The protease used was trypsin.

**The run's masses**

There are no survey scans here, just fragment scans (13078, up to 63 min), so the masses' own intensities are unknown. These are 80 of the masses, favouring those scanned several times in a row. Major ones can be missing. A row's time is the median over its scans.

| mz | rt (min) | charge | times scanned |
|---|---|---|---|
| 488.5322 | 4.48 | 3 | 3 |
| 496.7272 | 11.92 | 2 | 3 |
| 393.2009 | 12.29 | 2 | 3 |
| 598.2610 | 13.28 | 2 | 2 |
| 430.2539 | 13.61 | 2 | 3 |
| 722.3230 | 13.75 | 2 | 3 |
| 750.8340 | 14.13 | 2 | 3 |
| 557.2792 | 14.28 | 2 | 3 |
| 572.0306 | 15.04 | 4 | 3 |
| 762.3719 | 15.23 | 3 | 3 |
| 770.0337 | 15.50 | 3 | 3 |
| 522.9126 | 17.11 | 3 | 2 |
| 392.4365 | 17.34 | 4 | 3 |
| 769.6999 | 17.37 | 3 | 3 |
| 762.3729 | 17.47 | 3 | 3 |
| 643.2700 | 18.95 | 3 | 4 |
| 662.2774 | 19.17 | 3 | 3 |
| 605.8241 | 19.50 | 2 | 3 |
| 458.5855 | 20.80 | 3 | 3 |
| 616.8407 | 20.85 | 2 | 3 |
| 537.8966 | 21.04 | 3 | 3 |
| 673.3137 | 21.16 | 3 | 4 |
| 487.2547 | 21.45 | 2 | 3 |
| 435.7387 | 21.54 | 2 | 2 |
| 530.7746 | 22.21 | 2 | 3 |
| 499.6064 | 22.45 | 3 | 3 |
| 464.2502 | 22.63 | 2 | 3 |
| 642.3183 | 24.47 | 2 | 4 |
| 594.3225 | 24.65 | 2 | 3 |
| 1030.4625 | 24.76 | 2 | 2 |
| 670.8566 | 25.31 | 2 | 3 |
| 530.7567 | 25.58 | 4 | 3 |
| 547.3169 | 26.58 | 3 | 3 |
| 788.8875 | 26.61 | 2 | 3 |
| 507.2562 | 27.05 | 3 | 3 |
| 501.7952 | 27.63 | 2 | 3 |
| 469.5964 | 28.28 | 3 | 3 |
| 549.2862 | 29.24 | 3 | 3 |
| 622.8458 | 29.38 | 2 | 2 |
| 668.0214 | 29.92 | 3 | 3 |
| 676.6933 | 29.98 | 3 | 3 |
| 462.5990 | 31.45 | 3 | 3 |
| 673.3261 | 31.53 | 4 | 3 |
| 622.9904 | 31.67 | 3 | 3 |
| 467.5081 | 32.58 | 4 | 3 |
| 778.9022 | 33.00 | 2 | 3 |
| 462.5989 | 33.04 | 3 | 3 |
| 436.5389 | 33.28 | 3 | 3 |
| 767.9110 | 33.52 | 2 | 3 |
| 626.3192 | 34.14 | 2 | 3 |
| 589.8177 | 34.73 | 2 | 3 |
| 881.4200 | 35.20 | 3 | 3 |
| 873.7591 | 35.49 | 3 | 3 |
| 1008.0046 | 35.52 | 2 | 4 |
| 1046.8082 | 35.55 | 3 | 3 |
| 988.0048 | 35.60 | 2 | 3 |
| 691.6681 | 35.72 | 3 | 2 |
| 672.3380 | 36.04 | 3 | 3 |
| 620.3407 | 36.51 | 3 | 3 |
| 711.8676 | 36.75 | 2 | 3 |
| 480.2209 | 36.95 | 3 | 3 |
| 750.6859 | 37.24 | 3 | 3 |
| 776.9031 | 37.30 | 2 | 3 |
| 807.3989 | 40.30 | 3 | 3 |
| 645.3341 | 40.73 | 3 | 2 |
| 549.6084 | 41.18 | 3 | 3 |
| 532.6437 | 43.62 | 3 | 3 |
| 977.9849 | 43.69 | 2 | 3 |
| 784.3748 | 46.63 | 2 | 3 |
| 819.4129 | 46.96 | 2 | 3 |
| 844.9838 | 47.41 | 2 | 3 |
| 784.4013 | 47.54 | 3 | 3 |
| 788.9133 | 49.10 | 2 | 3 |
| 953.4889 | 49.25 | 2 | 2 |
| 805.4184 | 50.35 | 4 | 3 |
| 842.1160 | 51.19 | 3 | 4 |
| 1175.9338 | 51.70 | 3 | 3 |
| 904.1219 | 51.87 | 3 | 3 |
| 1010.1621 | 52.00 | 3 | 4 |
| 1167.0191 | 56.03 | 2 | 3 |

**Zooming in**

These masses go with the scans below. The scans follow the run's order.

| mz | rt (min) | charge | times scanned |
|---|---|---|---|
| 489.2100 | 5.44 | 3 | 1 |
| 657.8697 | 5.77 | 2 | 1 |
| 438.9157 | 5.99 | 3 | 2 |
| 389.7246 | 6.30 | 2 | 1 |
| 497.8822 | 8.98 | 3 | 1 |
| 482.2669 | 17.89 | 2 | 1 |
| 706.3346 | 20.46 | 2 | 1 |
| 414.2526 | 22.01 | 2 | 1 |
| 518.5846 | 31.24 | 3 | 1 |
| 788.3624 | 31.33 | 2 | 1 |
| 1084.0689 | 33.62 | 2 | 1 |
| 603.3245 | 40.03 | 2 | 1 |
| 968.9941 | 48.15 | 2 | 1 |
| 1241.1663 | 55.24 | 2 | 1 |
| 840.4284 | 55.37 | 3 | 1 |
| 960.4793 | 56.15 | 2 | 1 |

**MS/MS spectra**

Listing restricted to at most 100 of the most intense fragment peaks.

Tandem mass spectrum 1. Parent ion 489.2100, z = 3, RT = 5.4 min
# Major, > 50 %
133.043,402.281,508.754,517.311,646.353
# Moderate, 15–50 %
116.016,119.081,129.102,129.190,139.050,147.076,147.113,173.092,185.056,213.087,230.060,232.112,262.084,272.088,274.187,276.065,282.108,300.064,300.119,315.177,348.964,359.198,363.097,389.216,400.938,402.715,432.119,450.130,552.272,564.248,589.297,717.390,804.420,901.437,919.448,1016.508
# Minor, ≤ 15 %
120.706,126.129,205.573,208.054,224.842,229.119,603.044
Assignments: {"y1+": 147.113, "y3+": 402.281, "y4+": 517.311, "y5+": 646.353, "y6+": 717.390, "y6++": 359.198, "y7+": 804.420, "y7++": 402.715, "y8+": 919.448, "y9+": 1016.508, "y9++": 508.754, "y10++": 552.272, "b2+": 276.065, "b3+": 363.097, "b4+": 450.130, "y1-H2O+": 129.102, "y8-H2O+": 901.437, "b4-H2O+": 432.119, "a1+": 133.043, "PD internal": 213.087, "SPD-H2O internal": 282.108, "SPD internal": 300.119}
Top hit: C(+57.02)DSSPDSAEDVRK
How sure: near certain

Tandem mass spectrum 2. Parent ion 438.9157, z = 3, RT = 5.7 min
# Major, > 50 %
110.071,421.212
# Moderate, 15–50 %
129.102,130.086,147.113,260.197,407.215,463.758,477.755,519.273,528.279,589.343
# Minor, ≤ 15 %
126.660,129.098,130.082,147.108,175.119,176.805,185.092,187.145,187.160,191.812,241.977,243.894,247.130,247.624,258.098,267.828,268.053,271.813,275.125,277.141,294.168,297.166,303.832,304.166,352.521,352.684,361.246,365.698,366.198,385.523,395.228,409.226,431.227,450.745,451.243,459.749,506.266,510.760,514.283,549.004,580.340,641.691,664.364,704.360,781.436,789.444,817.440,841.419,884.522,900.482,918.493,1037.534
Assignments: {"y1+": 147.113, "y2+": 260.197, "y3+": 361.246, "y8+": 884.522, "y10++": 589.343, "b2+": 275.125, "b3+": 431.227, "b4+": 528.279, "b7+": 841.419, "b7++": 421.212, "b8++": 477.755, "y1-H2O+": 129.102, "y1-NH3+": 130.086, "y10-H2O++": 580.340, "b9-H2O+": 1037.534, "b9-H2O++": 519.273, "a2+": 247.130, "HR internal": 294.168, "imm H": 110.071}
Top hit: HHRPGQQITLK
How sure: near certain

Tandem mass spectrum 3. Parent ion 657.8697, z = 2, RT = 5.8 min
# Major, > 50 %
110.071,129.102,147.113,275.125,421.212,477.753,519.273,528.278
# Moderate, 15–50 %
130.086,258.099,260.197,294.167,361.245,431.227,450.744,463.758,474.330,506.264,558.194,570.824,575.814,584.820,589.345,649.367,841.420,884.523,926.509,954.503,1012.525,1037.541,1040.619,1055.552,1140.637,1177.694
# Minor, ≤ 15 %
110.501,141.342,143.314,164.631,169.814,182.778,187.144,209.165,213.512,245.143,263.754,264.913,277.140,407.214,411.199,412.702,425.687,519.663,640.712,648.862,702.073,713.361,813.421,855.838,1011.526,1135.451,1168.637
The same neutral mass as scan 2, at another charge and at about the same time. The peaks in common include scan 2's b7+, b7++, b8++, y1+, y2+, y3+, y8+ and y10++.
Assignments: {"y1+": 147.113, "y2+": 260.197, "y3+": 361.245, "y4+": 474.330, "y8+": 884.523, "y9+": 1040.619, "y10++": 589.345, "b2+": 275.125, "b3+": 431.227, "b4+": 528.278, "b6+": 713.361, "b7+": 841.420, "b7++": 421.212, "b8+": 954.503, "b8++": 477.753, "b9+": 1055.552, "b10+": 1168.637, "b10++": 584.820, "y1-H2O+": 129.102, "y1-NH3+": 130.086, "b7-NH3++": 412.702, "b9-H2O+": 1037.541, "b9-H2O++": 519.273, "b10-H2O++": 575.814, "a7+": 813.421, "a8+": 926.509, "a10+": 1140.637, "prec-H2O++": 648.862, "prec-NH3++": 649.367, "HR internal": 294.167, "PGQQ internal": 411.199, "imm H": 110.071}
Top hit: HHRPGQQITLK
How sure: near certain

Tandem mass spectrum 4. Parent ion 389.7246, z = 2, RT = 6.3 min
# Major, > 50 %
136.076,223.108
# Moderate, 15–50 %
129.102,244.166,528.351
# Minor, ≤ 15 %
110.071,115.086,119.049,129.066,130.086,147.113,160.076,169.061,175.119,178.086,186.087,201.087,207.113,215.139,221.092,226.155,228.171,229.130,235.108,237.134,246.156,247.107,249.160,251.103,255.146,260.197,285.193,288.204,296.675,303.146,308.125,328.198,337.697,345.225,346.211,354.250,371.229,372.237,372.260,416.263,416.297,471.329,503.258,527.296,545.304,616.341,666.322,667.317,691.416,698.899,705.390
Assignments: {"y1+": 147.113, "y2+": 244.166, "y3+": 372.260, "y4+": 471.329, "y5+": 528.351, "y6+": 691.416, "y6++": 346.211, "b2+": 251.103, "b3+": 308.125, "y1-H2O+": 129.102, "y1-NH3+": 130.086, "y2-H2O+": 226.155, "y3-H2O+": 354.250, "y6-NH3++": 337.697, "a2+": 223.108, "YG internal": 221.092, "VK internal": 228.171, "GVK internal": 285.193, "imm Y": 136.076}
Top hit: SYGVKPK
How sure: near certain

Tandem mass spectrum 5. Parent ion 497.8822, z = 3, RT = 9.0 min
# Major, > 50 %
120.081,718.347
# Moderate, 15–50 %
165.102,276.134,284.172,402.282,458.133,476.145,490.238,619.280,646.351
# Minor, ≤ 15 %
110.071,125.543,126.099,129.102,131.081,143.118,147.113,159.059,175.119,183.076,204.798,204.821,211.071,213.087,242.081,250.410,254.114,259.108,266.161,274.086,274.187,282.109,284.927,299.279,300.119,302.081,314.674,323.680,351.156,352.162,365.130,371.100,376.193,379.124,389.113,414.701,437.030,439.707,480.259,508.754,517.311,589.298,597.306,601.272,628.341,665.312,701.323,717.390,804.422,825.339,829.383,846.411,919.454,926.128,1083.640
Relative to scan 1, the neutral mass is about 26.02 Da heavier. Recurring here: that scan's y1+, y3+, y4+, y5+, y6+, y7+, y8+ and y9++. Moved by the same mass: that scan's b2+ to 302.081, b3+ to 389.113, b4+ to 476.145.
Assignments: {"y1+": 147.113, "y3+": 402.282, "y4+": 517.311, "y5+": 646.351, "y5++": 323.680, "y6+": 717.390, "y7+": 804.422, "y8+": 919.454, "y9++": 508.754, "b2+": 302.081, "b3+": 389.113, "b4+": 476.145, "y1-H2O+": 129.102, "y5-H2O+": 628.341, "y5-H2O++": 314.674, "b3-H2O+": 371.100, "b4-H2O+": 458.133, "a1+": 159.059, "a2+": 274.086, "SPD-H2O internal": 282.109, "SPD internal": 300.119}
Top hit: (+26.02)-C(+57.02)DSSPDSAEDVRK
How sure: very likely

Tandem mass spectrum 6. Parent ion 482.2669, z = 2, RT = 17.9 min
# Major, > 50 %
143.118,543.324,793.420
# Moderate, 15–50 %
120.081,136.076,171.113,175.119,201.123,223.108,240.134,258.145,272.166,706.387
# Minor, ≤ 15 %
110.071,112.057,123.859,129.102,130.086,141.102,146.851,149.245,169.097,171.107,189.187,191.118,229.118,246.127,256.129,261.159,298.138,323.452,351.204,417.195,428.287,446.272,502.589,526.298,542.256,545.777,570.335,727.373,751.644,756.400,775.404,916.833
Assignments: {"y1+": 175.119, "y4+": 446.272, "y5+": 543.324, "y5++": 272.166, "y6+": 706.387, "y7+": 793.420, "b2+": 171.113, "b3+": 258.145, "y5-NH3+": 526.298, "y7-H2O+": 775.404, "b3-H2O+": 240.134, "a2+": 143.118, "PA-CO internal": 141.102, "PA internal": 169.097, "SI internal": 201.123, "PAS internal": 256.129, "imm Y": 136.076}
Top hit: AVSYPASIR
How sure: near certain

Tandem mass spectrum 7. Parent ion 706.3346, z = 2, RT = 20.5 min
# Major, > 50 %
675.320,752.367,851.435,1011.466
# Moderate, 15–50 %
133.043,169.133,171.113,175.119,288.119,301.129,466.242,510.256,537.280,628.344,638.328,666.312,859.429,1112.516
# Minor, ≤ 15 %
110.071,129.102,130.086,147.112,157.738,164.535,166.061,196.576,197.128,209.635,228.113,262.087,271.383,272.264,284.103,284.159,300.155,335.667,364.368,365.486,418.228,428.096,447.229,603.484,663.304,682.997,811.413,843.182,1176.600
Assignments: {"y1+": 175.119, "y4+": 466.242, "y5+": 537.280, "y6+": 638.328, "y7+": 752.367, "y8+": 851.435, "y9+": 1011.466, "y10+": 1112.516, "b2+": 171.113, "b3+": 300.155, "TC(+57.02) internal": 262.087, "GET internal": 288.119, "imm C(cam)": 133.043}
Top hit: LGETC(+57.02)VNTAGSFR
How sure: near certain

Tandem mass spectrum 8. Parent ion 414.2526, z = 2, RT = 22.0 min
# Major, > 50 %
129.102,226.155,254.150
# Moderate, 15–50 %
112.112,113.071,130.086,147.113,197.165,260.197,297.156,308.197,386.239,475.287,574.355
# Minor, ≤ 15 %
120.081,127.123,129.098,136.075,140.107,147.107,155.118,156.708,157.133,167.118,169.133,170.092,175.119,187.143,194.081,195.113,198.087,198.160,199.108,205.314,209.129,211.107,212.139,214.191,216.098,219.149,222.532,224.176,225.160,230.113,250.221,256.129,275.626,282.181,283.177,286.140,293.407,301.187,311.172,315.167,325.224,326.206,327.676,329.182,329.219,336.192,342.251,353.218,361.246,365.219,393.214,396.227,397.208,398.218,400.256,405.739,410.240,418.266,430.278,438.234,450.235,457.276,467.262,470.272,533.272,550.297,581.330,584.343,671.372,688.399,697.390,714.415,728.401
Assignments: {"y1+": 147.113, "y2+": 260.197, "y3+": 361.246, "y4+": 418.266, "y5+": 475.287, "y6+": 574.355, "y7+": 688.399, "b1+": 140.107, "b2+": 254.150, "b3+": 353.218, "b4+": 410.240, "b5+": 467.262, "y1-H2O+": 129.102, "y1-NH3+": 130.086, "y4-H2O+": 400.256, "y5-H2O+": 457.276, "y7-NH3+": 671.372, "b3-NH3+": 336.192, "b4-NH3+": 393.214, "b5-NH3+": 450.235, "b6-H2O+": 550.297, "a1+": 112.112, "a2+": 226.155, "a3+": 325.224, "prec-NH3++": 405.739, "GGT-H2O internal": 198.087, "GGT internal": 216.098, "VGGT internal": 315.167, "GGTI internal": 329.182}
Top hit: (+26.02)-LNVGGTIK
How sure: very likely

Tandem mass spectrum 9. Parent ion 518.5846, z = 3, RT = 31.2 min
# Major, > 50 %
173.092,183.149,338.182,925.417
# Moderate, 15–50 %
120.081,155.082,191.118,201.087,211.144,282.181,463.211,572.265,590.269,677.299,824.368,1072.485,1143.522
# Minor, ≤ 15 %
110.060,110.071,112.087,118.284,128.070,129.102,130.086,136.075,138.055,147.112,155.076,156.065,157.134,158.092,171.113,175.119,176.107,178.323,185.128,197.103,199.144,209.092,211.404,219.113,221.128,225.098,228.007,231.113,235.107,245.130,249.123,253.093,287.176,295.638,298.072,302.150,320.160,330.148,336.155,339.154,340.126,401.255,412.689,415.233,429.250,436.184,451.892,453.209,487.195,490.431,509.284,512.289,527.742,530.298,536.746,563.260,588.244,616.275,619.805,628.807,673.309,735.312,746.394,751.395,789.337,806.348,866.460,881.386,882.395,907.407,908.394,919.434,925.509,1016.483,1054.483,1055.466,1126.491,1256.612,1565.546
Assignments: {"y1+": 175.119, "y2+": 338.182, "y3+": 453.209, "y4+": 590.269, "y4++": 295.638, "y5+": 677.299, "y5++": 339.154, "y6+": 824.368, "y6++": 412.689, "y7+": 925.417, "y7++": 463.211, "y8+": 1072.485, "y8++": 536.746, "y9+": 1143.522, "y9++": 572.265, "y10+": 1256.612, "y10++": 628.807, "y11+++": 451.892, "b2+": 201.087, "y1-NH3+": 158.092, "y3-NH3+": 436.184, "y5-H2O++": 330.148, "y7-H2O+": 907.407, "y7-NH3+": 908.394, "y8-H2O+": 1054.483, "y8-NH3+": 1055.466, "y8-H2O++": 527.742, "y9-NH3+": 1126.491, "y9-H2O++": 563.260, "y10-H2O++": 619.805, "a2+": 173.092, "LA-CO internal": 157.134, "PL-CO internal": 183.149, "LA internal": 185.128, "AF-CO internal": 191.118, "SH-CO internal": 197.103, "PL internal": 211.144, "AF internal": 219.113, "FT-CO internal": 221.128, "SH internal": 225.098, "FT-H2O internal": 231.113, "FS internal": 235.107, "FT internal": 249.123, "HD internal": 253.093, "PLA internal": 282.181, "AFT-H2O internal": 302.150, "AFT internal": 320.160, "TFS internal": 336.155, "SHD internal": 340.126, "PLAF internal": 429.250, "FSHD internal": 487.195, "PLAFT internal": 530.298, "imm H": 110.071, "imm R-NH3": 112.087, "imm F": 120.081, "imm Y": 136.075}
Top hit: AEPLAFTFSHDYR
How sure: near certain

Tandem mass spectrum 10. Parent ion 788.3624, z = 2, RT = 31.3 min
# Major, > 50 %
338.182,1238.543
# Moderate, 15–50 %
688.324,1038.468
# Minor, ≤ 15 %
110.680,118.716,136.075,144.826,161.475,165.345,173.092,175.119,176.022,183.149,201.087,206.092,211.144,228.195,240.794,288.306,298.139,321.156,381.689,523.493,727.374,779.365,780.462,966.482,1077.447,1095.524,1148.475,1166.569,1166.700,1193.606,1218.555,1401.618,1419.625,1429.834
Assignments: {"y1+": 175.119, "y2+": 338.182, "y11++": 688.324, "b2+": 201.087, "b3+": 298.139, "b11+": 1238.543, "b12+": 1401.618, "y2-NH3+": 321.156, "y8-NH3+": 1077.447, "y9-NH3+": 1148.475, "a2+": 173.092, "prec-H2O++": 779.365, "PL-CO internal": 183.149, "PL internal": 211.144, "imm Y": 136.075}
Top hit: AEPLAFTFSHDYR and a sodium ion in place of a proton (+21.982 Da), position not fixed by the fragments
How sure: long shot

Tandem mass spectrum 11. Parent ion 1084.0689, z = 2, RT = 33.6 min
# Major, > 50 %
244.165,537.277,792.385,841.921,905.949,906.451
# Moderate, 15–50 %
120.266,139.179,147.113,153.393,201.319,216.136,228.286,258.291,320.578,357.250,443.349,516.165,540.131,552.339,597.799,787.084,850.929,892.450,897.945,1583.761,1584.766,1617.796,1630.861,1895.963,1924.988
Assignments: {"y1+": 147.113, "y2+": 244.165, "y3+": 357.250, "y14+": 1630.861, "b5+": 537.277, "b14+": 1583.761, "b14++": 792.385, "b15++": 841.921, "b16++": 905.949, "y15-NH3++": 850.929, "b16++ iso1": 906.451, "b14+ iso1": 1584.766}
Top hit: VVNHSPQPQNVVFDVQIPK with a sodium ion in place of a proton (+21.982 Da); the site is not settled
How sure: toss-up

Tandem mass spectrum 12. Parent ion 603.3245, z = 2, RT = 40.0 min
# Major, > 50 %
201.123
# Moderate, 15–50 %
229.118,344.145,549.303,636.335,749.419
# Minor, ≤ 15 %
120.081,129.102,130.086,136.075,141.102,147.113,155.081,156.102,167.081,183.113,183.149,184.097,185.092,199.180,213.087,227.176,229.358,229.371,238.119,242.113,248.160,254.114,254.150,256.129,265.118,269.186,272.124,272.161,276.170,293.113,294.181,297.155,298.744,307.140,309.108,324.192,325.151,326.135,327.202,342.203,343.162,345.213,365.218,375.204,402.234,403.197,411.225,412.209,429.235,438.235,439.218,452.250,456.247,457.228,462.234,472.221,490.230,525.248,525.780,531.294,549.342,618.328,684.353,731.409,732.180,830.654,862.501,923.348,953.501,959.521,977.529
Assignments: {"y1+": 147.113, "y2+": 294.181, "y3+": 365.218, "y4+": 452.250, "y5+": 549.303, "y6+": 636.335, "y7+": 749.419, "y8+": 862.501, "y9+": 977.529, "b2+": 229.118, "b3+": 344.145, "b4+": 457.228, "y1-H2O+": 129.102, "y1-NH3+": 130.086, "y2-H2O+": 276.170, "y5-H2O+": 531.294, "y6-H2O+": 618.328, "y7-H2O+": 731.409, "y9-H2O+": 959.521, "b3-H2O+": 326.135, "b4-H2O+": 439.218, "a2+": 201.123, "a4+": 429.235, "SP-H2O internal": 167.081, "SP internal": 185.092, "LL-CO internal": 199.180, "LL internal": 227.176, "PSA-H2O internal": 238.119, "SPS-H2O internal": 254.114, "PSA internal": 256.129, "SPS internal": 272.124, "LDL internal": 342.203, "SPSA internal": 343.162, "PSAF internal": 403.197, "imm F": 120.081}
Top hit: DLDLLSPSAFK
How sure: near certain

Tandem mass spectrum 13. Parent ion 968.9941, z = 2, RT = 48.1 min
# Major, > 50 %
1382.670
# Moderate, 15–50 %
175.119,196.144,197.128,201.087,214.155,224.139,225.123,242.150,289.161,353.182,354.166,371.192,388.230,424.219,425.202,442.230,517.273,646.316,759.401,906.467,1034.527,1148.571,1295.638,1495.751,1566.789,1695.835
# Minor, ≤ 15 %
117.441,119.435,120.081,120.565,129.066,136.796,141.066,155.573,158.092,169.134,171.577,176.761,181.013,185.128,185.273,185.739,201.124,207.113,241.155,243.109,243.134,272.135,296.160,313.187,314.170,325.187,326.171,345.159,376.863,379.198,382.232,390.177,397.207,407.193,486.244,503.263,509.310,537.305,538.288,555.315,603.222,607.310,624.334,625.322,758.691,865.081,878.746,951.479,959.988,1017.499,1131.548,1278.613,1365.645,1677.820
Assignments: {"y1+": 175.119, "y2+": 289.161, "y3+": 388.230, "y4+": 517.273, "y5+": 646.316, "y6+": 759.401, "y7+": 906.467, "y8+": 1034.527, "y9+": 1148.571, "y10+": 1295.638, "y11+": 1382.670, "y12+": 1495.751, "y13+": 1566.789, "y14+": 1695.835, "b2+": 242.150, "b3+": 371.192, "b4+": 442.230, "b5+": 555.315, "y1-NH3+": 158.092, "y2-NH3+": 272.135, "y8-NH3+": 1017.499, "y9-NH3+": 1131.548, "y10-NH3+": 1278.613, "y11-NH3+": 1365.645, "y14-H2O+": 1677.820, "b2-H2O+": 224.139, "b2-NH3+": 225.123, "b3-H2O+": 353.182, "b3-NH3+": 354.166, "b4-H2O+": 424.219, "b4-NH3+": 425.202, "b5-H2O+": 537.305, "b5-NH3+": 538.288, "b6-H2O+": 624.334, "b6-NH3+": 625.322, "a2+": 214.155, "prec-H2O++": 959.988, "AL internal": 185.128, "EA internal": 201.087, "LS internal": 201.124, "NQ internal": 243.109, "LE internal": 243.134, "LEA-H2O internal": 296.160, "LEA internal": 314.170, "FNQ internal": 390.177, "NQFL internal": 503.263, "imm F": 120.081}
Top hit: QLEALSFNQFLEEVNR
How sure: near certain

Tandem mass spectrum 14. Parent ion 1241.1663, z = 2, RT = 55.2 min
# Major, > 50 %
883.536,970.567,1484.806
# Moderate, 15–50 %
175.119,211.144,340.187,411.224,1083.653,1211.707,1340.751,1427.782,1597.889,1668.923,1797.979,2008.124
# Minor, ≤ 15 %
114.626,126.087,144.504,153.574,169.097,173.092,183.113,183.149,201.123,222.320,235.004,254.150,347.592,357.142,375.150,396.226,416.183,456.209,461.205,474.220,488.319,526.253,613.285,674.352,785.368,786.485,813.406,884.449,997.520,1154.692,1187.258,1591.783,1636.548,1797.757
Assignments: {"y1+": 175.119, "y4+": 488.319, "y8+": 786.485, "y9+": 883.536, "y10+": 970.567, "y11+": 1083.653, "y12+": 1154.692, "y13+": 1211.707, "y14+": 1340.751, "y15+": 1427.782, "y16+": 1484.806, "y17+": 1597.889, "y18+": 1668.923, "y19+": 1797.979, "y21+": 2008.124, "b2+": 201.123, "b5+": 474.220, "b8+": 813.406, "b10+": 997.520, "b2-H2O+": 183.113, "b3-H2O+": 254.150, "b5-H2O+": 456.209, "TA internal": 173.092, "PL-CO internal": 183.149, "PL internal": 211.144, "PLE internal": 340.187, "TASD internal": 375.150, "PGGLA internal": 396.226, "PLEA internal": 411.224}
Top hit: VTASDPLEALGSEGALSPGGLASLLR
How sure: near certain

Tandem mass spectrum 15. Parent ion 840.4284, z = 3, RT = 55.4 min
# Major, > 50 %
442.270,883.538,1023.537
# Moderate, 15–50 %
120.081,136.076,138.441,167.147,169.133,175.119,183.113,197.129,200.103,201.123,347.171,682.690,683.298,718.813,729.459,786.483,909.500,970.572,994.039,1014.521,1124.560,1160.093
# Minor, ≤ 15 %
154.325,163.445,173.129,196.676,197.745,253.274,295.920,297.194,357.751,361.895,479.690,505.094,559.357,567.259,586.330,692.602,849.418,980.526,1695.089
Assignments: {"y1+": 175.119, "y5+": 559.357, "y7+": 729.459, "y8+": 786.483, "y9+": 883.538, "y9++": 442.270, "y10+": 970.572, "y21++": 1023.537, "y23++": 1124.560, "y24++": 1160.093, "b2+": 201.123, "y21-H2O++": 1014.521, "b2-H2O+": 183.113, "a2+": 173.129}
Top hit: VTASDPLEALGSEGALSPGGLASLLR, carrying a calcium ion in place of two protons (+37.947 Da) at an undetermined site
How sure: toss-up

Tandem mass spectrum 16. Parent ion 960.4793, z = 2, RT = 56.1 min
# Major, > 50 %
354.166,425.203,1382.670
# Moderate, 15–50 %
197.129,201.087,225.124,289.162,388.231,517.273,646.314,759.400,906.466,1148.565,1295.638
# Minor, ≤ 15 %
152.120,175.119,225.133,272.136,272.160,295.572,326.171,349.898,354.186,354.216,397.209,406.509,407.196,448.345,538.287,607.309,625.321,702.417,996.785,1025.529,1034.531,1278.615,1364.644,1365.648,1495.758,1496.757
Relative to scan 13, this peptide measures about 17.03 Da lighter. Recurring here: that scan's y5+, y6+, y7+, y8+, y9+, y10+, y11+ and y12+. Moved by the same mass: that scan's b2+ to 225.124, b3+ to 354.166, b4+ to 425.203, b5+ to 538.287.
Assignments: {"y1+": 175.119, "y2+": 289.162, "y3+": 388.231, "y4+": 517.273, "y5+": 646.314, "y6+": 759.400, "y7+": 906.466, "y8+": 1034.531, "y9+": 1148.565, "y10+": 1295.638, "y11+": 1382.670, "y12+": 1495.758, "b2+": 225.124, "b3+": 354.166, "b4+": 425.203, "b5+": 538.287, "b6+": 625.321, "y2-NH3+": 272.136, "y10-NH3+": 1278.615, "y11-NH3+": 1365.648, "b4-H2O+": 407.196, "b6-H2O+": 607.309, "a2+": 197.129, "a3+": 326.171, "a4+": 397.209, "EA internal": 201.087, "ALS internal": 272.160, "y12+ iso1": 1496.757}
Top hit: (-17.03)-QLEALSFNQFLEEVNR
How sure: near certain

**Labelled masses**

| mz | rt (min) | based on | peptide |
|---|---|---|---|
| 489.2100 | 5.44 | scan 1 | C(+57.02)DSSPDSAEDVRK |
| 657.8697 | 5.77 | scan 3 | HHRPGQQITLK |
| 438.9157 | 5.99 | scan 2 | HHRPGQQITLK |
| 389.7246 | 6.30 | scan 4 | SYGVKPK |
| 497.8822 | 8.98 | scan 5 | (+26.02)-C(+57.02)DSSPDSAEDVRK |
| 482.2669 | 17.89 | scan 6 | AVSYPASIR |
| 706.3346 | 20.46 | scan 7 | LGETC(+57.02)VNTAGSFR |
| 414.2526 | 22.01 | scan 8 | (+26.02)-LNVGGTIK |
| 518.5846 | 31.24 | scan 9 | AEPLAFTFSHDYR |
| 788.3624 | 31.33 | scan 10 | AEPLAFTFSHDYR with a sodium ion in place of a proton (+21.982 Da); the site is not settled (only a guess) |
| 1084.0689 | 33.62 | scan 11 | VVNHSPQPQNVVFDVQIPK with a sodium ion in place of a proton (+21.982 Da); the site is not settled (only a guess) |
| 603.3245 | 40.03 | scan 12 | DLDLLSPSAFK |
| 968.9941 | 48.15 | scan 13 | QLEALSFNQFLEEVNR |
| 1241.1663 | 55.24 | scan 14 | VTASDPLEALGSEGALSPGGLASLLR |
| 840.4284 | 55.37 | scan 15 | VTASDPLEALGSEGALSPGGLASLLR plus a calcium ion in place of two protons (+37.947 Da), site not determined (only a guess) |
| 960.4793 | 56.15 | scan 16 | (-17.03)-QLEALSFNQFLEEVNR |